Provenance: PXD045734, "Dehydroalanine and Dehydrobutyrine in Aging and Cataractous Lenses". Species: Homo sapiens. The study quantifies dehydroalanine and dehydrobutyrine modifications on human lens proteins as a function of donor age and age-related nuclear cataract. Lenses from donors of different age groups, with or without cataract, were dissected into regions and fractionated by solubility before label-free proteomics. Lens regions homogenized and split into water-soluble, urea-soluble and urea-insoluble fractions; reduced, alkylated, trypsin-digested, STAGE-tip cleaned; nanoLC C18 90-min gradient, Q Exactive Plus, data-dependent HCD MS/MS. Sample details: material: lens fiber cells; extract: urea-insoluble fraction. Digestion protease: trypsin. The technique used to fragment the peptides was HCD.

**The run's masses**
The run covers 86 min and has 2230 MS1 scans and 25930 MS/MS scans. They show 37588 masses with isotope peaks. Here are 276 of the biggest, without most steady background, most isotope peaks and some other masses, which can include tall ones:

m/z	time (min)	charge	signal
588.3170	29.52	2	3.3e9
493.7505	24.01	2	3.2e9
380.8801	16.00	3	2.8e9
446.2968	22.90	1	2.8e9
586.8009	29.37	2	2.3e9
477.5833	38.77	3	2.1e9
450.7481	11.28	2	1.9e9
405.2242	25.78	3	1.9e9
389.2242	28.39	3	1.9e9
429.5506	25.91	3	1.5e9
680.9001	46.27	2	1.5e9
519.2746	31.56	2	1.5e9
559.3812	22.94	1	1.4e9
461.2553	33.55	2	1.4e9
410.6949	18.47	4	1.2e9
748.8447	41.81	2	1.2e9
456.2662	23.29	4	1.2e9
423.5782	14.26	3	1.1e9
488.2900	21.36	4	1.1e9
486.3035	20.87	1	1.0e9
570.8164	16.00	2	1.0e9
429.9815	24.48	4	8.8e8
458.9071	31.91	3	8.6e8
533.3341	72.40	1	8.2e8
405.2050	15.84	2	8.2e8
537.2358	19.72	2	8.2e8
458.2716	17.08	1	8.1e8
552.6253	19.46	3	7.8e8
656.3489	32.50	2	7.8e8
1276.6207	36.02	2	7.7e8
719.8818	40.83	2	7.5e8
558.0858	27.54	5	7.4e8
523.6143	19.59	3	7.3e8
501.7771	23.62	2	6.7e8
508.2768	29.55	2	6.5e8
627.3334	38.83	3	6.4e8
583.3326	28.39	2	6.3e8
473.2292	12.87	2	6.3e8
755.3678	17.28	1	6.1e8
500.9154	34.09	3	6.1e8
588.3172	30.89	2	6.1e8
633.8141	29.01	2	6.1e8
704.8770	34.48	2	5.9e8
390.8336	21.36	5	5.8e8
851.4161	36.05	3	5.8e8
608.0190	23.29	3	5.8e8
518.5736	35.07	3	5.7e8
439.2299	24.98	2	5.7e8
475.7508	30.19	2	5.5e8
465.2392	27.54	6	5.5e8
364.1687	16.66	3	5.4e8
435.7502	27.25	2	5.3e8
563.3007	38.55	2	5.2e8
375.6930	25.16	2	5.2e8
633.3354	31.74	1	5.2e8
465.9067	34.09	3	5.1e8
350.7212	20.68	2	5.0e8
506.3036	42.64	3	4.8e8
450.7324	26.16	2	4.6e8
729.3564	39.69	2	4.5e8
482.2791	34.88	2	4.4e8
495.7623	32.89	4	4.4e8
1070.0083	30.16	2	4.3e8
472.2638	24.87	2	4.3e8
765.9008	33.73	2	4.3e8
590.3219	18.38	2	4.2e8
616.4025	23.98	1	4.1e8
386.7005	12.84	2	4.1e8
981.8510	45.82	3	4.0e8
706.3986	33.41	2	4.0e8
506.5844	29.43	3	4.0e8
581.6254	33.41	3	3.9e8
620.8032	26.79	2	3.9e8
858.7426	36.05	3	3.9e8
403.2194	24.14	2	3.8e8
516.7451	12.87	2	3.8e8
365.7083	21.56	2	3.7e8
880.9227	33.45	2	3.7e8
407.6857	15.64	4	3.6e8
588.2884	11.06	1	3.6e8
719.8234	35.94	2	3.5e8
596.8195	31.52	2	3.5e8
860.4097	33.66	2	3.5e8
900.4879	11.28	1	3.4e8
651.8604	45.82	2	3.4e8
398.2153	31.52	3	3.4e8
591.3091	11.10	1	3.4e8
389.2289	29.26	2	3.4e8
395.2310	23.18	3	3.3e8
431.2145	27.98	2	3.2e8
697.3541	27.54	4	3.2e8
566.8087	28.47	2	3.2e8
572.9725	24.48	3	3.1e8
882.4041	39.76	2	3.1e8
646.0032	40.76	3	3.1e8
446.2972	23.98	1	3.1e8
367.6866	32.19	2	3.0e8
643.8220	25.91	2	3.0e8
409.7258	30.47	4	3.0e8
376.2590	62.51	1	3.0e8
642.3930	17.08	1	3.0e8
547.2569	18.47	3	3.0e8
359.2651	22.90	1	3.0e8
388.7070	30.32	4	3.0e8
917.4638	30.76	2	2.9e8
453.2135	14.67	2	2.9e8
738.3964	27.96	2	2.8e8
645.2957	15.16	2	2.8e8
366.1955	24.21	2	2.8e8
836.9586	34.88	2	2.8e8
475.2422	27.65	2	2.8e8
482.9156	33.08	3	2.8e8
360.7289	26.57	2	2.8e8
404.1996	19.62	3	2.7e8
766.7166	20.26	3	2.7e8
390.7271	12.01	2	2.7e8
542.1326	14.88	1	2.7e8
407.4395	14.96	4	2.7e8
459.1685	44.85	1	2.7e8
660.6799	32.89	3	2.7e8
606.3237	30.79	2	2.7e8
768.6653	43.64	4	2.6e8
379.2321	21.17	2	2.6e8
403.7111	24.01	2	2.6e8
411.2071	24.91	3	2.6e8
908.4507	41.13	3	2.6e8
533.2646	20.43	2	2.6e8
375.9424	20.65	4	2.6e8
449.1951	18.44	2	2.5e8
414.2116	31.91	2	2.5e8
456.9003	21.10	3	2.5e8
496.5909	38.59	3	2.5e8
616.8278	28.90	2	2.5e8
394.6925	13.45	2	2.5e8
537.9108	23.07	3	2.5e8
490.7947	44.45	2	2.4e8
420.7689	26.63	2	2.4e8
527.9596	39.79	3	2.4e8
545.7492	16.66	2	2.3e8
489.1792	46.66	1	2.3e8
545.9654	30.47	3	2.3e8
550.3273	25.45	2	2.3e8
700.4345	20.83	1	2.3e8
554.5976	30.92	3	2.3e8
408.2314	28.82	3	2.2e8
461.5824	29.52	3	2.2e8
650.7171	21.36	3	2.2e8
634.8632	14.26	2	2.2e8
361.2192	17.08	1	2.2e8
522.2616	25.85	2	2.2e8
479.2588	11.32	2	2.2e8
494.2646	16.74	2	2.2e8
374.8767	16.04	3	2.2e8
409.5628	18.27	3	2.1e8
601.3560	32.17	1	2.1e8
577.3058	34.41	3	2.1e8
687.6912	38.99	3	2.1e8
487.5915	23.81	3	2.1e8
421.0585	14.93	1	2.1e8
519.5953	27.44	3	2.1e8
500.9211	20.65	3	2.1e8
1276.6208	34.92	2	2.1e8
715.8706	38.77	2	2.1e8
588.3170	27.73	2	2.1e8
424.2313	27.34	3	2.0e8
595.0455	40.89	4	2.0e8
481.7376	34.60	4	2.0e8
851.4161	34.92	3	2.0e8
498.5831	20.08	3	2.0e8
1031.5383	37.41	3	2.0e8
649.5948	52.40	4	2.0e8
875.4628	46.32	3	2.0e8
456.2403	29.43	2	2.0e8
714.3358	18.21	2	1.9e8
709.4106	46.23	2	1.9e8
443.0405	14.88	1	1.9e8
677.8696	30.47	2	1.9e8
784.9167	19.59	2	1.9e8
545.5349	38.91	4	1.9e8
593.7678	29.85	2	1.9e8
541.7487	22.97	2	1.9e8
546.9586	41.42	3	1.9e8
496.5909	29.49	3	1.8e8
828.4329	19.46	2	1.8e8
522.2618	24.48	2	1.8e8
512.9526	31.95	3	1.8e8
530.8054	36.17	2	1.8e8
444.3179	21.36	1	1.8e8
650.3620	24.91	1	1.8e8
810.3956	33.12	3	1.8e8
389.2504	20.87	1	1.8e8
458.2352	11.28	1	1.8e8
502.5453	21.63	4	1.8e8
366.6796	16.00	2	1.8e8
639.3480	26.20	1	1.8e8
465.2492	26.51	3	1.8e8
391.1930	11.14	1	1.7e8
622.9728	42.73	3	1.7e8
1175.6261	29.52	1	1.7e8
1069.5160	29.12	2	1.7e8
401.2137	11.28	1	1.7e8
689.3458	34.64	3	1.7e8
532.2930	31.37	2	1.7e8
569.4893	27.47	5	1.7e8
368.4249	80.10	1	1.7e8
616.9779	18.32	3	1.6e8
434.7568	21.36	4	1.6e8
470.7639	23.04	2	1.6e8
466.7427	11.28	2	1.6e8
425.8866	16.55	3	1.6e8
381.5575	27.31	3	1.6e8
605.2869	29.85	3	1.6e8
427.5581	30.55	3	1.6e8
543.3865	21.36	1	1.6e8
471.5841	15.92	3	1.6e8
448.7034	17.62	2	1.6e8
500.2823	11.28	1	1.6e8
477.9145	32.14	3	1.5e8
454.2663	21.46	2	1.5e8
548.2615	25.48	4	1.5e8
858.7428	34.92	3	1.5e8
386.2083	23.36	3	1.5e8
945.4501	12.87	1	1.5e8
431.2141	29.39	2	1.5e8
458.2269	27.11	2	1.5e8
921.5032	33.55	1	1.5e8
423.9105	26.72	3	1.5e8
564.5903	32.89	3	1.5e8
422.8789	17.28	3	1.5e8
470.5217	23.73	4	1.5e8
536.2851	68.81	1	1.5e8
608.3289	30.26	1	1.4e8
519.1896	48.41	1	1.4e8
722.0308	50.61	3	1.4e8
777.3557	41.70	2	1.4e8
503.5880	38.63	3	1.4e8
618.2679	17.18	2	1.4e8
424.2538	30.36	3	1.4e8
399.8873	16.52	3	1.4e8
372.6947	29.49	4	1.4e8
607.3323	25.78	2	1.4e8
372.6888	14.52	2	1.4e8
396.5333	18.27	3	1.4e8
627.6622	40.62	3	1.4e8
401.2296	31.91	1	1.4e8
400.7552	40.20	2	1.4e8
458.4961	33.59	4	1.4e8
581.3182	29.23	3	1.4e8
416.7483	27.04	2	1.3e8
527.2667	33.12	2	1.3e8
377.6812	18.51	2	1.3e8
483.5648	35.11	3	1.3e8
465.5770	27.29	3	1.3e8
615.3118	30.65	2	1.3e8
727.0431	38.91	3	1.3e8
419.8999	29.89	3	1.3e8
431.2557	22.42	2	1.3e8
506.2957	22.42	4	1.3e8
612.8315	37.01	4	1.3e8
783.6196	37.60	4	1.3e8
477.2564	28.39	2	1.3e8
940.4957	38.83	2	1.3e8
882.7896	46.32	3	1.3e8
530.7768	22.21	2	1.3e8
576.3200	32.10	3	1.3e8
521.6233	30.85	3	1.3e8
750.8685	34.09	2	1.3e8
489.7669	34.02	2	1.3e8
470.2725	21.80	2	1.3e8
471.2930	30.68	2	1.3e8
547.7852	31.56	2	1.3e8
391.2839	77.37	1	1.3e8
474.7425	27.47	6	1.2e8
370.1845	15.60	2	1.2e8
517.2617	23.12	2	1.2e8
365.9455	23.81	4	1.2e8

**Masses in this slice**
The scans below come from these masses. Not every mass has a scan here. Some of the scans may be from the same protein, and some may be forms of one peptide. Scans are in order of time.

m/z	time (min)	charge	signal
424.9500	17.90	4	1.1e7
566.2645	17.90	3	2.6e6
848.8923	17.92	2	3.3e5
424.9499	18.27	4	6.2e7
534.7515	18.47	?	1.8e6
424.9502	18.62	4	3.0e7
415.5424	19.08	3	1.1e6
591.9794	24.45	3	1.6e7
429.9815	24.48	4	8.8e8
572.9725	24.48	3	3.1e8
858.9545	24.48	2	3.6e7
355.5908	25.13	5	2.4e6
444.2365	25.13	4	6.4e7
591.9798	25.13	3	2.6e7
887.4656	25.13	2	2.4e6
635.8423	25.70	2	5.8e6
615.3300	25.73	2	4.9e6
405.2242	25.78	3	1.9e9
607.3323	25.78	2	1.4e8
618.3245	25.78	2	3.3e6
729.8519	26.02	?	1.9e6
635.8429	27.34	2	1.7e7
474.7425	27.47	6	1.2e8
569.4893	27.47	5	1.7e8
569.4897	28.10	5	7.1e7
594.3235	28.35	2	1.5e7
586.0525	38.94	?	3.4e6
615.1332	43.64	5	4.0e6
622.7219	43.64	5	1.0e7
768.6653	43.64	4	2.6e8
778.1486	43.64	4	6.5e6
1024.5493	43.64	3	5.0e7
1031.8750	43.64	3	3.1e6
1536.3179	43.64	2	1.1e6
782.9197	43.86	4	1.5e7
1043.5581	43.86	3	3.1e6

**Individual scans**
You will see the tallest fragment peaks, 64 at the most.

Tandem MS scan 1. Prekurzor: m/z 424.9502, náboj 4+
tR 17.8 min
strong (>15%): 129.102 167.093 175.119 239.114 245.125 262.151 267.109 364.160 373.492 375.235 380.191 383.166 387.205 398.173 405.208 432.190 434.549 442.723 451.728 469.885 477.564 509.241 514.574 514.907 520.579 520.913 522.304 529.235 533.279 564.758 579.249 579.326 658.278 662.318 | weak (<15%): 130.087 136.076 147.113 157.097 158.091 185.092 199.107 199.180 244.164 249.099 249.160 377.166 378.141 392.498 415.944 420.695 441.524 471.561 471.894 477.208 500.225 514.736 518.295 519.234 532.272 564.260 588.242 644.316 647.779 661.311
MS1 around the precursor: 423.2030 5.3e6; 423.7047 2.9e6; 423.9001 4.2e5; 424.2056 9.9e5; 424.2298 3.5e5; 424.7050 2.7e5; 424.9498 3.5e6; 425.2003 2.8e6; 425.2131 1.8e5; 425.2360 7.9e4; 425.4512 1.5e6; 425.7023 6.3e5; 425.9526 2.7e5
Likeliest peptide: HEERQDEH[Carbamidomethyl]GFISR, probability 0.90
Labelled peaks:
y1-NH3 158.091
y1 175.119
a2 239.114
y2-NH3 245.125
b2-H2O 249.099
y2 262.151
b2 267.109
b8(3+) 373.492
y3 375.235
b3-H2O 378.141
y6(2+) 387.205
b9(3+) 392.498
b6(2+) 398.173
parent-NH3(4+) 420.695
y10(3+) 434.549
b10(3+) 441.524
y7-H2O(2+) 442.723
y7(2+) 451.728
y11(3+) 477.564
y8(2+) 509.241
y12(3+) 520.579
y12(3+) isotope 520.913
y4 522.304
ERQD internal 529.235
y9-H2O(2+) 564.260
y9-NH3(2+) 564.758
y5 579.326
b9(2+) 588.242

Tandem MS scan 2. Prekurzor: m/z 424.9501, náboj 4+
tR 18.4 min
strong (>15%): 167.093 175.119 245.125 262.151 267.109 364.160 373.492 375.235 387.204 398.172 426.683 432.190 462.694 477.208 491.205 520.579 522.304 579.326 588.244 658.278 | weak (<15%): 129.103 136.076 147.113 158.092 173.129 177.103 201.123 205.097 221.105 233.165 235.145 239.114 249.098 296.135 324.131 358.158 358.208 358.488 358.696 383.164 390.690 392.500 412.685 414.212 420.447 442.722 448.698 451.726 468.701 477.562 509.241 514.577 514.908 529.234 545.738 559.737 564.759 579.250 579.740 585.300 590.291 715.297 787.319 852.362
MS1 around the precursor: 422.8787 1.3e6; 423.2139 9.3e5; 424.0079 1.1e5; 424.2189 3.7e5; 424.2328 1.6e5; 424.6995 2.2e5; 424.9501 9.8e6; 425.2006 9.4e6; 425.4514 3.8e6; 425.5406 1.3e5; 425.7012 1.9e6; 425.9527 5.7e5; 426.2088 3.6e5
Same precursor as scan 1. The peaks in common include that scan's y3, y4, y5, y6(2+), y7(2+), y8(2+), y11(3+) and y12(3+).
Likeliest peptide: HEERQDEH[Carbamidomethyl]GFISR, probability 0.55; else HEERQDE[Carbamidomethyl]HGFISR, probability 0.05; else HEERQD[Carbamidomethyl]EHGFISR, probability 0.05
Labelled peaks (first sequence):
y1-NH3 158.092
IS-CO internal 173.129
y1 175.119
GF-CO internal 177.103
IS internal 201.123
GF internal 205.097
a2 239.114
y2-NH3 245.125
b2-H2O 249.098
y2 262.151
b2 267.109
EH[Carbamidomethyl]-CO internal 296.135
EH[Carbamidomethyl] internal 324.131
y3-NH3 358.208
b8(3+) 373.492
y3 375.235
y6(2+) 387.204
b9(3+) 392.500
b6(2+) 398.172
ERQ internal 414.212
parent-H2O(4+) 420.447
y7-H2O(2+) 442.722
y7(2+) 451.726
b7(2+) 462.694
y11(3+) 477.562
y8(2+) 509.241
y12(3+) 520.579
y4 522.304
ERQD internal 529.234
b8(2+) 559.737
y9-NH3(2+) 564.759
y5 579.326
b9(2+) 588.244

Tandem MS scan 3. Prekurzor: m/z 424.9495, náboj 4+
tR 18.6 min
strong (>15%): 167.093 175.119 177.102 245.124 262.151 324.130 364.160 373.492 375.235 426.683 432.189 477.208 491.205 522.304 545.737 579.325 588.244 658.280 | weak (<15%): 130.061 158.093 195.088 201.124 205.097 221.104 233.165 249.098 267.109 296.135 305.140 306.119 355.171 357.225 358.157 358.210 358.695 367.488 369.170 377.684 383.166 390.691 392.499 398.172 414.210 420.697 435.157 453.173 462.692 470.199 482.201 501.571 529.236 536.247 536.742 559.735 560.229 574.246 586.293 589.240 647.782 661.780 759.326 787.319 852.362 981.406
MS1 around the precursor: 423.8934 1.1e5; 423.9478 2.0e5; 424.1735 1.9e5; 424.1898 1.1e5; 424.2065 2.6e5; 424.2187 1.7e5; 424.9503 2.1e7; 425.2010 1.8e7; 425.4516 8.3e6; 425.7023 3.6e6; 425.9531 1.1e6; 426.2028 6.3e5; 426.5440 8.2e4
Same precursor as scan 1. A modification may sit on another residue here, which would move the fragments between the two sites. Shared peaks include scan 1's b8(3+), b9(2+), b9(3+), y1, y2, y3, y4 and y5.
Likeliest peptide: [Carbamidomethyl]-HEERQDEHGFISR, probability 0.55; else H[Carbamidomethyl]EERQDEHGFISR, probability 0.20
Labelled peaks (first sequence):
y1-NH3 158.093
a1 167.093
y1 175.119
GF-CO internal 177.102
b1 195.088
IS internal 201.124
GF internal 205.097
y2-NH3 245.124
EH-H2O internal 249.098
y2 262.151
EH internal 267.109
a2 296.135
b4(2+) 305.140
b2-H2O 306.119
b2 324.130
y3-H2O 357.225
y3-NH3 358.210
y6(2+) 358.695
b5(2+) 369.170
b8(3+) 373.492
y3 375.235
b9(3+) 392.499
y7-H2O(2+) 414.210
parent-NH3(4+) 420.697
b6(2+) 426.683
b3 453.173
b7-H2O(2+) 482.201
b7(2+) 491.205
y12(3+) 501.571
y4 522.304
ERQD internal 529.236
y9-NH3(2+) 536.247
b8(2+) 559.735
y5 579.325
b9(2+) 588.244
b10(2+) 661.780
b6 852.362
b7 981.406

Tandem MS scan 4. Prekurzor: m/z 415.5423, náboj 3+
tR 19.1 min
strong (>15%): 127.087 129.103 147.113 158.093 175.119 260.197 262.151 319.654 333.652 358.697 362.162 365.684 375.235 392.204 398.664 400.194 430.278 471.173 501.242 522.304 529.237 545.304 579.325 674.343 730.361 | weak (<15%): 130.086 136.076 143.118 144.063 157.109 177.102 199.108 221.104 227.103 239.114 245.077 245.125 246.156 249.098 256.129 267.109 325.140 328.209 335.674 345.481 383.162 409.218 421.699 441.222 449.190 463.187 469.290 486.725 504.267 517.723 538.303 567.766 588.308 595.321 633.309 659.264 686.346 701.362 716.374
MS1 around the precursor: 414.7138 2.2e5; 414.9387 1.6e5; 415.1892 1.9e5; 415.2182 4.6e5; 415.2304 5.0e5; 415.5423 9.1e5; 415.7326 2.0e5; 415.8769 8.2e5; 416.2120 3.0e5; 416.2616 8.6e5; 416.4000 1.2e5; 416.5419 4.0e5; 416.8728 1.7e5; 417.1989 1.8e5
Against scan 1, this peptide measures about 452.17 Da lighter. The peaks in common include that scan's y1, y2, y3, y4 and y5. Shifted by that mass, divided by the ion's charge: scan 1's b9(2+) to 362.162 (b6(2+) here).
Likeliest peptide: RQDEHGFISR, probability 0.99
Labelled peaks:
y1-H2O 157.109
y1-NH3 158.093
y1 175.119
EH-CO internal 239.114
DE internal 245.077
y2-NH3 245.125
EH-H2O internal 249.098
y2 262.151
EH internal 267.109
b5-NH3(2+) 325.140
b5(2+) 333.652
y6(2+) 358.697
b6(2+) 362.162
y3 375.235
b3 400.194
a4 501.242
y4 522.304
b4 529.237
y5 579.325

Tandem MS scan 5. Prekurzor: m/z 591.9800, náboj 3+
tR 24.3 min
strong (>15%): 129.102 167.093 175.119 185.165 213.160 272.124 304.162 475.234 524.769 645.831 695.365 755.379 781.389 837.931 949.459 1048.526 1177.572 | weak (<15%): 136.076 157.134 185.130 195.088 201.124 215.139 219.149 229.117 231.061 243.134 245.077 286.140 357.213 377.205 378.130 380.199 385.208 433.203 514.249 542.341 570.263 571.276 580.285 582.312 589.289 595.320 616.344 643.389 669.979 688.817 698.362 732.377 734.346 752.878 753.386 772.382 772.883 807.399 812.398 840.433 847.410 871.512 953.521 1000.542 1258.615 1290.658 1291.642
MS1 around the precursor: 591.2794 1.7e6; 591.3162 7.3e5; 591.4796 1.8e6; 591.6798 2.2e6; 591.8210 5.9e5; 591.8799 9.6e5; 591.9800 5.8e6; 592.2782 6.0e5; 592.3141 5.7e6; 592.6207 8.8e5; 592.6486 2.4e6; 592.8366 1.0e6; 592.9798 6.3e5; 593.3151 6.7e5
Likeliest peptide: VLGDVIEVH[Carbamidomethyl]GKHEER, probability 0.75
Labelled peaks:
y1 175.119
a2 185.165
EV-CO internal 201.124
b2 213.160
IE-CO internal 215.139
EV internal 229.117
IE internal 243.134
GDV internal 272.124
LGD internal 286.140
y2 304.162
a4 357.213
b4 385.208
y3 433.203
y7(2+) 475.234
y8(2+) 524.769
y4 570.263
y9-H2O(2+) 580.285
y9(2+) 589.289
y10(2+) 645.831
y11(2+) 695.365
y5 698.362
y12(2+) 752.878
y6 755.379
y13-H2O(2+) 772.382
y13-NH3(2+) 772.883
y13(2+) 781.389
y14(2+) 837.931
y7 949.459
y8 1048.526
y9 1177.572
y10 1290.658

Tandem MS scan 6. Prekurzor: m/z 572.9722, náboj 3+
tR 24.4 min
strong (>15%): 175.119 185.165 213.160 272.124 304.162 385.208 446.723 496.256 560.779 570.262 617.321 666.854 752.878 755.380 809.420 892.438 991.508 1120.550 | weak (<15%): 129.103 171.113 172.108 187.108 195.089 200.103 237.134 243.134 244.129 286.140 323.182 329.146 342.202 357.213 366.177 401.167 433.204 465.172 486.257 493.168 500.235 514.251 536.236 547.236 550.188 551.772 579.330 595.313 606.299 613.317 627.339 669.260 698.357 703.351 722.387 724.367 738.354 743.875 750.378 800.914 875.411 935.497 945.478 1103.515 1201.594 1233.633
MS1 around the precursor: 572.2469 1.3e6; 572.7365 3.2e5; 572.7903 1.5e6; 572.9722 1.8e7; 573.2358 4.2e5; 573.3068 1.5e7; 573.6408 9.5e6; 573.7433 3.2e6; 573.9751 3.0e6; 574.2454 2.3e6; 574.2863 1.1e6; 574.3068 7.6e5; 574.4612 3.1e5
Likeliest peptide: VLGDVIEVHGKHEER, probability 0.99
Labelled peaks:
LG internal 171.113
y1 175.119
a2 185.165
HG internal 195.089
b2 213.160
VH internal 237.134
IE internal 243.134
GDV internal 272.124
LGD internal 286.140
y2 304.162
HGK internal 323.182
VIE internal 342.202
a4 357.213
EVH internal 366.177
b4 385.208
y3 433.204
y7(2+) 446.723
y8(2+) 496.256
y9-H2O(2+) 551.772
y9(2+) 560.779
y4 570.262
y10(2+) 617.321
y11(2+) 666.854
y5 698.357
y12(2+) 724.367
y6-NH3 738.354
y13-H2O(2+) 743.875
y13(2+) 752.878
y6 755.380
y14-NH3(2+) 800.914
y14(2+) 809.420
y7-NH3 875.411
y7 892.438
y8 991.508
y9-NH3 1103.515
y9 1120.550
y10 1233.633

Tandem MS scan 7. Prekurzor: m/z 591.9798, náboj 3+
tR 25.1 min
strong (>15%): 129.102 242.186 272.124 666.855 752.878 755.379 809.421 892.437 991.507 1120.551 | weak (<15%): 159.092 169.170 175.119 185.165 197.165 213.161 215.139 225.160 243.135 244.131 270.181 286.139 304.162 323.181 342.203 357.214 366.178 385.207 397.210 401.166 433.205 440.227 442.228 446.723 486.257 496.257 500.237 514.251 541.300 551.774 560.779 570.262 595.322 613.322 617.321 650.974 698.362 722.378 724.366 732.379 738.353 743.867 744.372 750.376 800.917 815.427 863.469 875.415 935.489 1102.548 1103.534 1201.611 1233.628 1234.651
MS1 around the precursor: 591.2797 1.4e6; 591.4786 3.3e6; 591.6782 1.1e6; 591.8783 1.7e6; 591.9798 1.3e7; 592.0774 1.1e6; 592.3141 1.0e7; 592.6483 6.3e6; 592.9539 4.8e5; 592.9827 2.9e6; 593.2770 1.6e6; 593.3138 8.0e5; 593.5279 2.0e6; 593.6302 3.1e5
Relative to scan 6, this peptide measures about 57.02 Da heavier. Shared peaks include scan 6's y9, y9(2+), y10, y10(2+), y11(2+), y12(2+), y13(2+) and y14(2+). Shifted by that mass: scan 6's b2 to 270.181, b4 to 442.228.
Likeliest peptide: [Carbamidomethyl]-VLGDVIEVHGKHEER, probability 0.85
Labelled peaks:
a1 129.102
y1 175.119
VI-CO internal 185.165
VI internal 213.161
IE-CO internal 215.139
a2 242.186
IE internal 243.135
b2 270.181
GDV internal 272.124
LGD internal 286.139
y2 304.162
HGK internal 323.181
VIE internal 342.203
EVH internal 366.178
LGDV internal 385.207
y3 433.205
b4 442.228
y7(2+) 446.723
y8(2+) 496.257
b5 541.300
y9-H2O(2+) 551.774
y9(2+) 560.779
y4 570.262
y10(2+) 617.321
y11(2+) 666.855
y5 698.362
y12(2+) 724.366
y6-NH3 738.353
y13-H2O(2+) 743.867
y13-NH3(2+) 744.372
y13(2+) 752.878
y6 755.379
y14(2+) 809.421
y7-NH3 875.415
y7 892.437
y8 991.507
y9-H2O 1102.548
y9 1120.551
y10 1233.628

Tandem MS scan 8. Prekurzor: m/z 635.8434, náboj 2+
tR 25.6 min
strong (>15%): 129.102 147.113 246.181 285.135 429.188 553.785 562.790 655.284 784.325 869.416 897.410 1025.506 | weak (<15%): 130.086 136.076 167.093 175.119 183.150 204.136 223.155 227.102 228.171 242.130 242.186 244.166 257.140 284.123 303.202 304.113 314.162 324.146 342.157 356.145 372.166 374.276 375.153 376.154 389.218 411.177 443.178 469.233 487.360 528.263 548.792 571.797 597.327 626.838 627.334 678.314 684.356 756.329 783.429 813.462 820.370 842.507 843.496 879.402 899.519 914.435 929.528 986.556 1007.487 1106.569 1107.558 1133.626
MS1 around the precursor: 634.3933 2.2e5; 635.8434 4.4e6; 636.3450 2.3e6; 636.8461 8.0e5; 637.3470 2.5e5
Likeliest peptide: [Carbamidomethyl]-HFSPEELKVK, probability 0.70
Labelled peaks:
y1-H2O 129.102
y1-NH3 130.086
y1 147.113
a1 167.093
PE internal 227.102
y2-H2O 228.171
LK internal 242.186
y2 246.181
a2 314.162
b2-H2O 324.146
b2 342.157
PEE internal 356.145
y3 374.276
b3-H2O 411.177
b3 429.188
SPEE internal 443.178
PEEL internal 469.233
y4 487.360
b9-H2O(2+) 553.785
b9(2+) 562.790
PEELK internal 597.327
parent-H2O(2+) 626.838
parent-NH3(2+) 627.334
b5 655.284
a6 756.329
b6 784.325
a7 869.416
b7-H2O 879.402
b7 897.410
y8 929.528
b8-H2O 1007.487
b8 1025.506
b9-H2O 1106.569

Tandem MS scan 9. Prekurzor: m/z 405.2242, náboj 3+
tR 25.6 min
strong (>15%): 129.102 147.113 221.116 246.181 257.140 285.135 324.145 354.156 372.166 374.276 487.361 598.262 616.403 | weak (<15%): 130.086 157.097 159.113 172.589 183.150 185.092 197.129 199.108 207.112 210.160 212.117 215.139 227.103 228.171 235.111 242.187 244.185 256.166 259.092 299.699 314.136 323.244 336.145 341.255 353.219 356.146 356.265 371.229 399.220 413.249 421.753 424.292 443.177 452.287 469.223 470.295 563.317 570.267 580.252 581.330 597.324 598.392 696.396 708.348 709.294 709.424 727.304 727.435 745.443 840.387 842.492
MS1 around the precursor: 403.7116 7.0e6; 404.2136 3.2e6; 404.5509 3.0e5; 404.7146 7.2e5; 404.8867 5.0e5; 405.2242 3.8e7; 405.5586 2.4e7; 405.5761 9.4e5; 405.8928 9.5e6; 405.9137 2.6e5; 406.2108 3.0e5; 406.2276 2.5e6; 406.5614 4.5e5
Likeliest peptide: HFSPEELKVK, probability 0.99
Labelled peaks:
y1-H2O 129.102
y1-NH3 130.086
y1 147.113
SP-CO internal 157.097
SP internal 185.092
PE-CO internal 199.108
PE internal 227.103
y2-H2O 228.171
b4(2+) 235.111
LK internal 242.187
y4(2+) 244.185
y2 246.181
a2 257.140
EE internal 259.092
b2 285.135
y5-H2O(2+) 299.699
SPE internal 314.136
LKV internal 341.255
ELK-H2O internal 353.219
b3-H2O 354.156
PEE internal 356.146
y3-H2O 356.265
ELK internal 371.229
b3 372.166
y3 374.276
parent-H2O(3+) 399.220
y7(2+) 421.753
SPEE internal 443.177
b4 469.223
ELKV internal 470.295
y4 487.361
a5 570.267
b5-H2O 580.252
PEELK internal 597.324
b5 598.262
y5-H2O 598.392
y5 616.403
PEELKV internal 696.396
b6-H2O 709.294
b6 727.304
y6-H2O 727.435
y6 745.443
b7 840.387
y7 842.492

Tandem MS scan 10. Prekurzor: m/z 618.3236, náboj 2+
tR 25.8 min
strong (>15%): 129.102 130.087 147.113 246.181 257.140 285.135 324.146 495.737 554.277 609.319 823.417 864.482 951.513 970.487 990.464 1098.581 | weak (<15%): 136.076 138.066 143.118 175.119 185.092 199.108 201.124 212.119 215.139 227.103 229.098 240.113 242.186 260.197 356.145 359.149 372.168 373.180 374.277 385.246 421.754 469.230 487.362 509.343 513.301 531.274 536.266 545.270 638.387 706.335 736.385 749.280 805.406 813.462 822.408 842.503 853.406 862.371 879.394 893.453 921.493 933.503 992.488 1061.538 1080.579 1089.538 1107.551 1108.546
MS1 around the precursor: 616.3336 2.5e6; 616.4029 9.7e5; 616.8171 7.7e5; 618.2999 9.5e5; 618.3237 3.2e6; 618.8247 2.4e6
Against scan 9, this peptide measures about 21.98 Da heavier. Shared peaks include that scan's b2, b3, y1, y2, y3 and y4. Moved by the same mass: that scan's b6 to 749.280, b7 to 862.371, y7 to 864.482.
Likeliest peptide: HFSPEELKVK, carrying a sodium ion in place of a proton (+21.982 Da) at an undetermined site, probability 0.90
Labelled peaks:
y1-H2O 129.102
y1-NH3 130.087
y1 147.113
SP internal 185.092
LK internal 242.186
y2 246.181
a2 257.140
b2 285.135
b3 372.168
y3 374.277
y4 487.362
b8(2+) 495.737
b9-H2O(2+) 536.266
b9(2+) 545.270
parent-H2O(2+) 609.319
b6 749.280
b7 862.371
y7 864.482
y8-H2O 933.503
y8 951.513
b8 990.464
a9 1061.538
y9-H2O 1080.579
b9 1089.538
y9 1098.581

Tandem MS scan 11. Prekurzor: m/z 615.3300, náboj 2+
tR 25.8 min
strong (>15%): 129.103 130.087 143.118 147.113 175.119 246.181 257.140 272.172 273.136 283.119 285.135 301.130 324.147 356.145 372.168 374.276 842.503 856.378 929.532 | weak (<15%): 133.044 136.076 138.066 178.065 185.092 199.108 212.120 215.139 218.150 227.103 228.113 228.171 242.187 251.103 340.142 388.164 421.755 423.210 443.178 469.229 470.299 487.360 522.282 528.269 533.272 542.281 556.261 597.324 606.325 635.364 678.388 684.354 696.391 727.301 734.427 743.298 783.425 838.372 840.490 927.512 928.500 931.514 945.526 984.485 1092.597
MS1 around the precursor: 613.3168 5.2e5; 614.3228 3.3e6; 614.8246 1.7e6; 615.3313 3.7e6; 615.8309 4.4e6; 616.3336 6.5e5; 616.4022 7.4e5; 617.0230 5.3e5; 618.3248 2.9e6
Likeliest peptide: no reliable match

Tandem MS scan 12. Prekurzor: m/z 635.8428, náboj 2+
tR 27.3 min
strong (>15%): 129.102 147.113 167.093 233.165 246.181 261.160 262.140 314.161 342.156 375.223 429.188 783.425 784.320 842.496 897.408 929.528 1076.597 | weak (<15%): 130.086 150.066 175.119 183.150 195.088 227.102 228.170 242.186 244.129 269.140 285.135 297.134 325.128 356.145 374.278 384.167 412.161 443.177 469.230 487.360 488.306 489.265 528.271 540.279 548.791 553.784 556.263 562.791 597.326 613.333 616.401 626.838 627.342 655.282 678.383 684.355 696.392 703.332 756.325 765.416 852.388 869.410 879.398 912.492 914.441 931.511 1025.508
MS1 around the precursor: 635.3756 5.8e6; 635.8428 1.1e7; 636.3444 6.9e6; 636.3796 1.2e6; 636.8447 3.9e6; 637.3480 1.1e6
Against scan 9, the neutral mass is about 57.02 Da heavier. Recurring here: that scan's y1, y2, y3, y4, y5 and y7. Shifted by that mass: scan 9's b2 to 342.156, b3 to 429.188, b5 to 655.282, b6 to 784.320, b7 to 897.408.
Likeliest peptide: H[Carbamidomethyl]FSPEELKVK, probability 0.55; else [Carbamidomethyl]-HFSPEELKVK, probability 0.35
Labelled peaks (first sequence):
y1-H2O 129.102
y1-NH3 130.086
y1 147.113
a1 167.093
PE internal 227.102
y2-H2O 228.170
LK internal 242.186
y2 246.181
a2 314.161
b2 342.156
PEE internal 356.145
y3 374.278
b3 429.188
SPEE internal 443.177
PEEL internal 469.230
y4 487.360
b9-H2O(2+) 553.784
b9(2+) 562.791
PEELK internal 597.326
y5 616.401
parent-H2O(2+) 626.838
parent-H2O(2+) isotope 627.342
b5 655.282
PEELKV internal 696.392
a6 756.325
b6 784.320
y7 842.496
a7 869.410
b7-H2O 879.398
b7 897.408
y8 929.528
b8 1025.508
y9 1076.597

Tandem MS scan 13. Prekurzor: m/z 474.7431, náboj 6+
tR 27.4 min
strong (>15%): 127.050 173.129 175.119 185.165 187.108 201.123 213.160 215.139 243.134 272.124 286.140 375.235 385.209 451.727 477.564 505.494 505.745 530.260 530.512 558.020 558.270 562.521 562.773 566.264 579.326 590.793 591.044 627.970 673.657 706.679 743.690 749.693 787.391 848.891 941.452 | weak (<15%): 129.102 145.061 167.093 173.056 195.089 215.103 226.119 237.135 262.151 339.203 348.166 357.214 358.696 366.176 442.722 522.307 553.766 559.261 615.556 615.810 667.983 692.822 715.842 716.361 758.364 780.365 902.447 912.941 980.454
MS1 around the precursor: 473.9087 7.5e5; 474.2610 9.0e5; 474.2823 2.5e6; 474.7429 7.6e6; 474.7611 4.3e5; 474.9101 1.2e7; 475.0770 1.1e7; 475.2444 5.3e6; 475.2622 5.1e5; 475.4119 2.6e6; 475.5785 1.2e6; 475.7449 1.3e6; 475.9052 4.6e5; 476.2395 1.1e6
Likeliest peptide: VLGDVIEVHGKHEERQDEH[Carbamidomethyl]GFISR, probability 0.40; else VLGDVIEVHGKHEERQDE[Carbamidomethyl]HGFISR, probability 0.30
Labelled peaks (first sequence):
GD-CO internal 145.061
HG-CO internal 167.093
GD internal 173.056
IS-CO internal 173.129
y1 175.119
a2 185.165
DV-CO internal 187.108
HG internal 195.089
IS internal 201.123
b2 213.160
DV internal 215.103
IE-CO internal 215.139
VH internal 237.135
IE internal 243.134
y2 262.151
GDV internal 272.124
LGD internal 286.140
EVH-H2O internal 348.166
a4 357.214
EVH internal 366.176
y3 375.235
b4 385.209
y7-H2O(2+) 442.722
y7(2+) 451.727
y11(3+) 477.564
y4 522.307
y13(3+) 566.264
y5 579.326
y15(3+) 627.970
y16(3+) 673.657
y17(3+) 706.679
y11(2+) 715.842
y18(3+) 749.693
y12(2+) 780.365
y19(3+) 787.391
y13(2+) 848.891
y7 902.447
y14(2+) 912.941
y15(2+) 941.452

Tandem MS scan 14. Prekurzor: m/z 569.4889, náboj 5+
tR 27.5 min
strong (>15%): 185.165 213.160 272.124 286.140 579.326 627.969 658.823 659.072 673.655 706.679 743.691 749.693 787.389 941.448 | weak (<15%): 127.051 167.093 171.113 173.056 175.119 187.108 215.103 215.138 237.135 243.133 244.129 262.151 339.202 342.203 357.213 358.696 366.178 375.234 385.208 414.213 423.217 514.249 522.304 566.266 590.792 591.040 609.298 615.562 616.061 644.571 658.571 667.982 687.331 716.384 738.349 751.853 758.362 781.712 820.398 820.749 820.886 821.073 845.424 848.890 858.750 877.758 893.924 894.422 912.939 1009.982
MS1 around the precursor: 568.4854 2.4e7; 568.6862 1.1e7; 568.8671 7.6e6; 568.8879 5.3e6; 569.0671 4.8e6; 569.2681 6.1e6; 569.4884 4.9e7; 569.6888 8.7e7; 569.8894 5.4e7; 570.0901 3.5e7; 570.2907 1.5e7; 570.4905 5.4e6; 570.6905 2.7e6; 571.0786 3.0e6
Compared with scan 6, the neutral mass is about 1126.51 Da heavier. Recurring here: that scan's b2, b4 and y1. Moved by the same mass, divided by the ion's charge: scan 6's y7(2+) to 1009.982 (y16(2+) here).
Likeliest peptide: VLGDVIEVHGKH[Carbamidomethyl]EERQDEHGFISR, probability 0.70
Labelled peaks:
LG internal 171.113
GD internal 173.056
y1 175.119
a2 185.165
DV-CO internal 187.108
b2 213.160
DV internal 215.103
IE-CO internal 215.138
VH internal 237.135
IE internal 243.133
y2 262.151
GDV internal 272.124
LGD internal 286.140
VIE internal 342.203
a4 357.213
y6(2+) 358.696
EVH internal 366.178
y3 375.234
b4 385.208
y7-H2O(2+) 414.213
y7(2+) 423.217
y4 522.304
y13(3+) 566.266
y5 579.326
y15(3+) 627.969
y16(3+) 673.655
y11(2+) 687.331
y17(3+) 706.679
y6 716.384
y18(3+) 749.693
y12(2+) 751.853
y19(3+) 787.389
y7 845.424
y13(2+) 848.890
y21(3+) 858.750
y22(3+) 877.758
y14(2+) 912.939
y15(2+) 941.448
y16(2+) 1009.982

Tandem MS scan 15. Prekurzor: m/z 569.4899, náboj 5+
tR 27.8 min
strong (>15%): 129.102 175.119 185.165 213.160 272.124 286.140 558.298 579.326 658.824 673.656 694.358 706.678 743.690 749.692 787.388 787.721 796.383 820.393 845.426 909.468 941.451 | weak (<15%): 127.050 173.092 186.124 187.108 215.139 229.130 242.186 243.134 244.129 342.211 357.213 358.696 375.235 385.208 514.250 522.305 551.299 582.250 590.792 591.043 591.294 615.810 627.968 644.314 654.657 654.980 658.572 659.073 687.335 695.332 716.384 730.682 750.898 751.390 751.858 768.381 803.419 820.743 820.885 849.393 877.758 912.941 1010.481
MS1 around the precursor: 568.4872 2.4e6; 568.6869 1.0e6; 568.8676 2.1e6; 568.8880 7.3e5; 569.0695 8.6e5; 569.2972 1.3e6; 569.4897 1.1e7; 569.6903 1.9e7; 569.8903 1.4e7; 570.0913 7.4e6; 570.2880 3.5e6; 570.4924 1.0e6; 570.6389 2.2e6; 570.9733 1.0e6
Likeliest peptide: VLGDVIEVH[Carbamidomethyl]GKHEERQDEHGFISR, probability 0.25; else VLGDVIEVHGK[Carbamidomethyl]HEERQDEHGFISR, probability 0.20; else VLGDVIEVHGKH[Carbamidomethyl]EERQDEHGFISR, probability 0.20
Labelled peaks (first sequence):
y1 175.119
a2 185.165
GK internal 186.124
b2 213.160
IE-CO internal 215.139
a3 242.186
IE internal 243.134
GDV internal 272.124
LGD internal 286.140
a4 357.213
y6(2+) 358.696
y3 375.235
b4 385.208
y4 522.305
y5 579.326
y16(3+) 673.656
y11(2+) 687.335
y17(3+) 706.678
y6 716.384
y18(3+) 749.692
y12(2+) 751.858
y19(3+) 787.388
y19(3+) isotope 787.721
y7 845.426
y22(3+) 877.758
y15(2+) 912.941

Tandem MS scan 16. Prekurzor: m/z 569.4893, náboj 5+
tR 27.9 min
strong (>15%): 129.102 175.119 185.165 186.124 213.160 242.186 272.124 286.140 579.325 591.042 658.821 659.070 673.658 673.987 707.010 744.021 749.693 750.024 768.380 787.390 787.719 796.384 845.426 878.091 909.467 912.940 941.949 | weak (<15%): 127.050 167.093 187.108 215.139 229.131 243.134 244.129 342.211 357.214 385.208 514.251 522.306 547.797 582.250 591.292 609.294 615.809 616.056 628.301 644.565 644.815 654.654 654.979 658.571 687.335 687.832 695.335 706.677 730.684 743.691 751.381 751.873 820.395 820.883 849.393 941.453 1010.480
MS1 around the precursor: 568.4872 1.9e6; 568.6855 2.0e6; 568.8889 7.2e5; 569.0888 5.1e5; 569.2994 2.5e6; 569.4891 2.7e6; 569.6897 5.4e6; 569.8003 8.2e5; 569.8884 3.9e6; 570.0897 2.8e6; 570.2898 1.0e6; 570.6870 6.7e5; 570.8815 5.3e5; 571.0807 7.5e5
Likeliest peptide: VLGDVIEVH[Carbamidomethyl]GKHEERQDEHGFISR, probability 0.25; else VLGDVIEVHGKH[Carbamidomethyl]EERQDEHGFISR, probability 0.20; else VLGDVIEVHGK[Carbamidomethyl]HEERQDEHGFISR, probability 0.15
Labelled peaks (first sequence):
y1 175.119
a2 185.165
b2 213.160
a3 242.186
GDV internal 272.124
LGD internal 286.140
a4 357.214
b4 385.208
y4 522.306
y5 579.325
y16(3+) 673.658
y16(3+) isotope 673.987
y11(2+) 687.335
y11(2+) isotope 687.832
y17(3+) 706.677
y17(3+) isotope 707.010
y18(3+) 749.693
y18(3+) isotope 750.024
y19(3+) 787.390
y19(3+) isotope 787.719
y7 845.426
y15(2+) 912.940

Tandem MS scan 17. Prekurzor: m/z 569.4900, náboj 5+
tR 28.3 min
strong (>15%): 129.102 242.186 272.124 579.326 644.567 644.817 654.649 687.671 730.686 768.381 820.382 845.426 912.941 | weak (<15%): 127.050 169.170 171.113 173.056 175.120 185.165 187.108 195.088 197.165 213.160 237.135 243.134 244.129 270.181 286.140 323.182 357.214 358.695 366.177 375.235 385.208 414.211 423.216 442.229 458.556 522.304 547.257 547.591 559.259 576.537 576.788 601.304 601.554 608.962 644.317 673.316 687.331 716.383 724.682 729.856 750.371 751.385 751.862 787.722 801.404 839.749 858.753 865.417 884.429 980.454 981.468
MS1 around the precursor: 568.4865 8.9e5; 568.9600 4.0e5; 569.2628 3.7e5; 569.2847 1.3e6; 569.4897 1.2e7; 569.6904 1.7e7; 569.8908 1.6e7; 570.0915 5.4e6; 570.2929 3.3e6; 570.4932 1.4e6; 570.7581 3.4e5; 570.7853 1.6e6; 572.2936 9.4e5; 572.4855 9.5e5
Likeliest peptide: [Carbamidomethyl]-VLGDVIEVHGKHEERQDEHGFISR, probability 0.25; else VLGDVIE[Carbamidomethyl]VHGKHEERQDEHGFISR, probability 0.20; else VLGD[Carbamidomethyl]VIEVHGKHEERQDEHGFISR, probability 0.20; else VLGDVIEVH[Carbamidomethyl]GKHEERQDEHGFISR, probability 0.10
Labelled peaks (first sequence):
a1 129.102
LG internal 171.113
GD internal 173.056
y1 175.120
VI-CO internal 185.165
HG internal 195.088
VI internal 213.160
VH internal 237.135
a2 242.186
IE internal 243.134
b2 270.181
GDV internal 272.124
LGD internal 286.140
HGK internal 323.182
y6(2+) 358.695
EVH internal 366.177
y3 375.235
LGDV internal 385.208
y7-H2O(2+) 414.211
y7(2+) 423.216
b4 442.229
y11(3+) 458.556
y4 522.304
y13(3+) 547.257
y13(3+) isotope 547.591
y5 579.326
y15(3+) 608.962
y16(3+) 654.649
y11(2+) 687.331
y17(3+) 687.671
y6 716.383
y18(3+) 730.686
y19(3+) 768.381
y20(3+) 801.404
y13(2+) 820.382
y21(3+) 839.749
y7 845.426
y22(3+) 858.753
y14(2+) 884.429
y15(2+) 912.941
y16(2+) 981.468

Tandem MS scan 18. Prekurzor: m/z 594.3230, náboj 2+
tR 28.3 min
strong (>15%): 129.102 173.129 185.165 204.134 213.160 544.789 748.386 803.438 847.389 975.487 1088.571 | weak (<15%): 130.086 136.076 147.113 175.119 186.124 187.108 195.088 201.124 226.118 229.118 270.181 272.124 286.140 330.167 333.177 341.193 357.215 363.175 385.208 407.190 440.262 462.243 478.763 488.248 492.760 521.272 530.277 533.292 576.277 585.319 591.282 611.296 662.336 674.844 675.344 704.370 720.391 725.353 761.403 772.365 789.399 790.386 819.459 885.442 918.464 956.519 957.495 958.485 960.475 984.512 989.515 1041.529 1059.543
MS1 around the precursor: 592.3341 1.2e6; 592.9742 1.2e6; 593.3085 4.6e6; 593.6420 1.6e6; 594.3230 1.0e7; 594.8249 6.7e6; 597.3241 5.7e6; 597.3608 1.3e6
Relative to scan 6, the neutral mass is about 529.26 Da lighter. Shared peaks include that scan's b2 and b4. Shifted by that mass, divided by the ion's charge: that scan's y9 to 591.282 (y5 here), y10 to 704.370 (y6 here), y13(2+) to 488.248 (y9(2+) here), y14(2+) to 544.789 (y10(2+) here).
Likeliest peptide: VLGDVIEVHGK with a sodium ion in place of a proton (+21.982 Da) (unlocalised), probability 0.90
Labelled peaks:
y1-H2O 129.102
y1-NH3 130.086
y1 147.113
a2 185.165
y2-H2O 186.124
y2-NH3 187.108
HG internal 195.088
y2 204.134
b2 213.160
b3 270.181
GDV internal 272.124
LGD internal 286.140
y3 341.193
a4 357.215
b4 385.208
y4 440.262
y9(2+) 488.248
b9(2+) 492.760
b10(2+) 521.272
y10(2+) 544.789
parent-H2O(2+) 585.319
y5 591.282
y6 704.370
a7 720.391
b7 748.386
y7 803.438
y8 918.464
a9 956.519
y9 975.487
b9 984.512
b10 1041.529
y10 1088.571

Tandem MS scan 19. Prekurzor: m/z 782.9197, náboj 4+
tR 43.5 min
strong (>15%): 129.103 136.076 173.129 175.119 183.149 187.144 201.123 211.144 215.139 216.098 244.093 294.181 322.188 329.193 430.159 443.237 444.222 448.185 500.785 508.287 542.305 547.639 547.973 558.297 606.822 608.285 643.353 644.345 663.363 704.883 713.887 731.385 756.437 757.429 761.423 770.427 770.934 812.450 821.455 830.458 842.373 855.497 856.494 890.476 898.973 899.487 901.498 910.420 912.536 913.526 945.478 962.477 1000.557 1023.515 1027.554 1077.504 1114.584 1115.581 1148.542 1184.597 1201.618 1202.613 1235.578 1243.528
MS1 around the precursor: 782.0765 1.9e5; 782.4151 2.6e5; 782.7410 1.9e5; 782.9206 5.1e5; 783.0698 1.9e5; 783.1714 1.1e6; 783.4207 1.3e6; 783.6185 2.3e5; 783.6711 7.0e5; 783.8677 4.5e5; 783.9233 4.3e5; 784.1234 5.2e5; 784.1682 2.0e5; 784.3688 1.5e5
Likeliest peptide: [Carbamidomethyl]-KYRIPADVDPLTITSSLSSDGVLTVNGPR, probability 0.30; else KYRIPAD[Carbamidomethyl]VDPLTITSSLSSDGVLTVNGPR, probability 0.15; else K[Carbamidomethyl]YRIPADVDPLTITSSLSSDGVLTVNGPR, probability 0.05
Labelled peaks (first sequence):
imm. Y 136.076
SL-CO internal 173.129
y1 175.119
IP-CO internal 183.149
LT-CO internal 187.144
SL internal 201.123
IP internal 211.144
LT internal 215.139
y3 329.193
y4 443.237
b8(2+) 500.785
y5 542.305
b14(3+) 547.639
b14(3+) isotope 547.973
b9(2+) 558.297
b10(2+) 606.822
y6 643.353
b11(2+) 663.363
b12-H2O(2+) 704.883
b12(2+) 713.887
y7 756.437
b13-H2O(2+) 761.423
b13(2+) 770.427
b13(2+) isotope 770.934
b14-NH3(2+) 812.450
y8 855.497
y8 isotope 856.494
b16-H2O(2+) 898.973
b7 901.498
y9 912.536
b8 1000.557
y10 1027.554
y11 1114.584
b9 1115.581
y12-NH3 1184.597
y12 1201.618
y12 isotope 1202.613

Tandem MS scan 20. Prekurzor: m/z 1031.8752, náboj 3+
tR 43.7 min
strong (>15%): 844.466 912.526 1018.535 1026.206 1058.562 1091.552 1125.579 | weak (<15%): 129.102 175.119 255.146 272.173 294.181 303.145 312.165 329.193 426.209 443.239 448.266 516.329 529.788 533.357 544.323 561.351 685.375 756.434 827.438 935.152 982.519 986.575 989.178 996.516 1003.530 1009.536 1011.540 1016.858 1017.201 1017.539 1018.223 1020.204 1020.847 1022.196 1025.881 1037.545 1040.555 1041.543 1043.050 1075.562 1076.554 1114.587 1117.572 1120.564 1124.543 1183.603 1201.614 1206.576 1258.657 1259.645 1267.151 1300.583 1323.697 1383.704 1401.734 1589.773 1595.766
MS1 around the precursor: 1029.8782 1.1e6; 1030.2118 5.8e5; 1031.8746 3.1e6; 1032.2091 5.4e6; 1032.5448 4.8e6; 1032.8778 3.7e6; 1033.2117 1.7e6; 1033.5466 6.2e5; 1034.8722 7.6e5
Likeliest peptide: unknown

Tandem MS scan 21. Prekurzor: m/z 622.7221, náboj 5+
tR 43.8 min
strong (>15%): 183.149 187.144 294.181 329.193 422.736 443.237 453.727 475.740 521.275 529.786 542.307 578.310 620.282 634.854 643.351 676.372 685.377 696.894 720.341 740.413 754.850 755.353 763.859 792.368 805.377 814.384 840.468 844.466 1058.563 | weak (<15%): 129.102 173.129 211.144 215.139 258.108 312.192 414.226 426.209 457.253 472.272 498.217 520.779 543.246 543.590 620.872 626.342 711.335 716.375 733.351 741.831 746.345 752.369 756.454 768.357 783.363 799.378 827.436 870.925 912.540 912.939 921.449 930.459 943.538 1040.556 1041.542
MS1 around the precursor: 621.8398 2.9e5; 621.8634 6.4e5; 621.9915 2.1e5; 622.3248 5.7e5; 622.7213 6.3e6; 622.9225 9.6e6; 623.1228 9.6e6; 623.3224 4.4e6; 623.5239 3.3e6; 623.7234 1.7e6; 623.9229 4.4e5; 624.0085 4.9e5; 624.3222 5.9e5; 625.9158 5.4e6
Likeliest peptide: KYRIPADVDPLTITSSLSSDGVLTVNGPR plus a calcium ion in place of two protons (+37.947 Da), site not determined, probability 0.90
Labelled peaks:
IP-CO internal 183.149
LT-CO internal 187.144
IP internal 211.144
LT internal 215.139
PLT-H2O internal 294.181
PLT internal 312.192
y3 329.193
b7-NH3(2+) 414.226
b7(2+) 422.736
y4-NH3 426.209
y4 443.237
b12(3+) 457.253
b8(2+) 472.272
PADVD internal 498.217
b9-H2O(2+) 520.779
b9-NH3(2+) 521.275
b9(2+) 529.786
y5 542.307
b10(2+) 578.310
y12(2+) 620.282
b11-NH3(2+) 626.342
b11(2+) 634.854
y6 643.351
b12-H2O(2+) 676.372
b12(2+) 685.377
y14-H2O(2+) 711.335
y14(2+) 720.341
b21(3+) 752.369
y15-H2O(2+) 754.850
y15-NH3(2+) 755.353
y15(2+) 763.859
y16-H2O(2+) 805.377
y16(2+) 814.384
b7-NH3 827.436
b7 844.466
y17(2+) 870.925
y18-NH3(2+) 912.939
y18(2+) 921.449
b8 943.538
b9-H2O 1040.556
b9-NH3 1041.542
b9 1058.563

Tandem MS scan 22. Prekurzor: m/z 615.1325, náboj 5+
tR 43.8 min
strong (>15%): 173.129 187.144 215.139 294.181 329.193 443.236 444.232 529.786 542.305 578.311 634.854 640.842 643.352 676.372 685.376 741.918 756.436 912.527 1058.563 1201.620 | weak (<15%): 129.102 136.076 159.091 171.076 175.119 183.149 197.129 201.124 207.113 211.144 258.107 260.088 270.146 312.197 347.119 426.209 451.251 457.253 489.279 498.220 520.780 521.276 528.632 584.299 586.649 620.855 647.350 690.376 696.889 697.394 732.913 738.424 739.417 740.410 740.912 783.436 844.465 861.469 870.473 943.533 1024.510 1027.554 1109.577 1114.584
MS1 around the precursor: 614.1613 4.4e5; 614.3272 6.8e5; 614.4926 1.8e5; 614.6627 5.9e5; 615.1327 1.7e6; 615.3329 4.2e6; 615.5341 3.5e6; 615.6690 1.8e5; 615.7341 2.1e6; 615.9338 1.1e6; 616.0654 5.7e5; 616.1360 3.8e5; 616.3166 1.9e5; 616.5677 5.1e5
Against scan 21, the neutral mass is about 37.95 Da lighter. The peaks in common include that scan's b10(2+), b11(2+), b12(2+), b12(3+), y3, y4, y5 and y6.
Likeliest peptide: KYRIPADVDPLTITSSLSSDGVLTVNGPR, probability 0.99
Labelled peaks:
imm. Y 136.076
SL-CO internal 173.129
y1 175.119
IP-CO internal 183.149
LT-CO internal 187.144
LT-H2O internal 197.129
SL internal 201.124
IP internal 211.144
LT internal 215.139
SDG internal 260.088
y3 329.193
SSDG internal 347.119
y4-NH3 426.209
y4 443.236
b12(3+) 457.253
PADVD internal 498.220
b9-H2O(2+) 520.780
b9-NH3(2+) 521.276
b14(3+) 528.632
b9(2+) 529.786
y5 542.305
b10(2+) 578.311
b16(3+) 586.649
b11(2+) 634.854
y6 643.352
b12-H2O(2+) 676.372
b12(2+) 685.376
b13-H2O(2+) 732.913
y7-H2O 738.424
y7-NH3 739.417
b13(2+) 741.918
y7 756.436
b14-H2O(2+) 783.436
b7 844.465
b16-H2O(2+) 870.473
y9 912.527
b8 943.533
y10 1027.554
b9 1058.563
y11 1114.584
y12 1201.620

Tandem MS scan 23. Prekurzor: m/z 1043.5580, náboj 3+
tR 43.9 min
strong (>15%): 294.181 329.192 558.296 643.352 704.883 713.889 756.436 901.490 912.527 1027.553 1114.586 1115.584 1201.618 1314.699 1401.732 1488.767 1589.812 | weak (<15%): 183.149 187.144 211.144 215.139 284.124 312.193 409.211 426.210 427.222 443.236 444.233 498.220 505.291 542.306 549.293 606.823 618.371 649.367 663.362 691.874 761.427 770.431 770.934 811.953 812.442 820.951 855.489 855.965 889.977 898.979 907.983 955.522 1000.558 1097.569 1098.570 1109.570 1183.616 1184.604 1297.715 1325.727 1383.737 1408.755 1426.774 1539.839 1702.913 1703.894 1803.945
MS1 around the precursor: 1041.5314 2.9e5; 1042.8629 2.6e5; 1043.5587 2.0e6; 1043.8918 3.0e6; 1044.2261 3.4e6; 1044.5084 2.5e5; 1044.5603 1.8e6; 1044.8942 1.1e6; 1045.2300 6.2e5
Compared with scan 22, this peptide measures about 57.03 Da heavier. Shared peaks include scan 22's y4, y5, y6, y7, y9, y10, y11 and y12. Shifted by that mass, divided by the ion's charge: scan 22's b7 to 901.490, b8 to 1000.558, b9 to 1115.584, b9(2+) to 558.296, b10(2+) to 606.823.
Likeliest peptide: [Carbamidomethyl]-KYRIPADVDPLTITSSLSSDGVLTVNGPR, probability 0.70
Labelled peaks:
IP-CO internal 183.149
LT-CO internal 187.144
IP internal 211.144
LT internal 215.139
PAD internal 284.124
PLT-H2O internal 294.181
PLT internal 312.193
y3 329.192
y4-NH3 426.210
DPLT internal 427.222
y4 443.236
PADVD internal 498.220
b3 505.291
y5 542.306
b9-H2O(2+) 549.293
b9(2+) 558.296
b10(2+) 606.823
b4 618.371
y6 643.352
b11(2+) 663.362
b12-H2O(2+) 704.883
b12(2+) 713.889
y7 756.436
b13-H2O(2+) 761.427
b13(2+) 770.431
b13(2+) isotope 770.934
b14-H2O(2+) 811.953
b14-NH3(2+) 812.442
b14(2+) 820.951
b15-NH3(2+) 855.965
b16-H2O(2+) 898.979
b7 901.490
b16(2+) 907.983
y9 912.527
b17-H2O(2+) 955.522
b8 1000.558
y10 1027.553
b9-H2O 1097.569
b9-H2O isotope 1098.570
y11 1114.586
b9 1115.584
y12-H2O 1183.616
y12 1201.618
y13 1314.699
b11 1325.727
y14 1401.732
b12-H2O 1408.755
b12 1426.774
y15 1488.767
y16 1589.812
y18 1803.945

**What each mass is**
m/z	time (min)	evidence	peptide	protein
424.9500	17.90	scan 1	HEERQDEH[Carbamidomethyl]GFISR	CRYAB
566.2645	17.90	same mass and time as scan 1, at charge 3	HEERQDEH[Carbamidomethyl]GFISR	CRYAB
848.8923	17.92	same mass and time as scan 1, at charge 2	HEERQDEH[Carbamidomethyl]GFISR	CRYAB
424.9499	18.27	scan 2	HEERQDEH[Carbamidomethyl]GFISR (uncertain)	CRYAB, if the peptide is right
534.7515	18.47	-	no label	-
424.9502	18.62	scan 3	[Carbamidomethyl]-HEERQDEHGFISR (uncertain)	CRYAB, if the peptide is right
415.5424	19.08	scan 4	RQDEHGFISR	CRYAB
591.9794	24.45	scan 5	VLGDVIEVH[Carbamidomethyl]GKHEER (uncertain)	CRYAB, if the peptide is right
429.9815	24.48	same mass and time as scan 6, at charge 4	VLGDVIEVHGKHEER	CRYAB
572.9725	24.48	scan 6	VLGDVIEVHGKHEER	CRYAB
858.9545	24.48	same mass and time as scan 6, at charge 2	VLGDVIEVHGKHEER	CRYAB
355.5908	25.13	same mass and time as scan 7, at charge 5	[Carbamidomethyl]-VLGDVIEVHGKHEER	CRYAB
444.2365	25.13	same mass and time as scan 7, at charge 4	[Carbamidomethyl]-VLGDVIEVHGKHEER	CRYAB
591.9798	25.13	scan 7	[Carbamidomethyl]-VLGDVIEVHGKHEER	CRYAB
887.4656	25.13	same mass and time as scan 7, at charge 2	[Carbamidomethyl]-VLGDVIEVHGKHEER	CRYAB
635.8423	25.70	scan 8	[Carbamidomethyl]-HFSPEELKVK (uncertain)	CRYAB, if the peptide is right
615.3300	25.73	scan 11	no label	-
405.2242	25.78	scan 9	HFSPEELKVK	CRYAB
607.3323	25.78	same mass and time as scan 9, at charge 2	HFSPEELKVK	CRYAB
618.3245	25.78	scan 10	HFSPEELKVK and a sodium ion in place of a proton (+21.982 Da), position not fixed by the fragments	CRYAB
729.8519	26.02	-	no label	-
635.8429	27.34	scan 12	H[Carbamidomethyl]FSPEELKVK (site uncertain)	CRYAB
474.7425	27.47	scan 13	VLGDVIEVHGKHEERQDEH[Carbamidomethyl]GFISR (only a guess)	CRYAB, if the peptide is right
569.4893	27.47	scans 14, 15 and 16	VLGDVIEVHGKH[Carbamidomethyl]EERQDEHGFISR (uncertain)	CRYAB, if the peptide is right
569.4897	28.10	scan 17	[Carbamidomethyl]-VLGDVIEVHGKHEERQDEHGFISR (only a guess)	CRYAB, if the peptide is right
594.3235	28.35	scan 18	VLGDVIEVHGK + a sodium ion in place of a proton (+21.982 Da) (site open)	CRYAB
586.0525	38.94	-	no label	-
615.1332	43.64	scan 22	KYRIPADVDPLTITSSLSSDGVLTVNGPR	CRYAB
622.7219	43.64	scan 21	KYRIPADVDPLTITSSLSSDGVLTVNGPR with a calcium ion in place of two protons (+37.947 Da); the site is not settled	CRYAB
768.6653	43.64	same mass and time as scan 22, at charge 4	KYRIPADVDPLTITSSLSSDGVLTVNGPR	CRYAB
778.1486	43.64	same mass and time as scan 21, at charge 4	KYRIPADVDPLTITSSLSSDGVLTVNGPR and a calcium ion in place of two protons (+37.947 Da), position not fixed by the fragments	CRYAB
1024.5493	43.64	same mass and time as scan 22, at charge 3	KYRIPADVDPLTITSSLSSDGVLTVNGPR	CRYAB
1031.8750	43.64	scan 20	no label	-
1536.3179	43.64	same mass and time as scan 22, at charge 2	KYRIPADVDPLTITSSLSSDGVLTVNGPR	CRYAB
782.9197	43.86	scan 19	[Carbamidomethyl]-KYRIPADVDPLTITSSLSSDGVLTVNGPR (only a guess)	CRYAB, if the peptide is right
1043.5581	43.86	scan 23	[Carbamidomethyl]-KYRIPADVDPLTITSSLSSDGVLTVNGPR (uncertain)	CRYAB, if the peptide is right

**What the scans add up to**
- Scans 1, 4, 6, 7, 9, 10, 12, 18, 21 and 22: 6 peptides of Alpha-crystallin B chain (CRYAB, P02511). These scans cover residues 83-116 and 121-149 of its 175 residues. Scans 2, 3, 5, 8, 13, 14, 15, 16, 17, 19 and 23 may belong here too.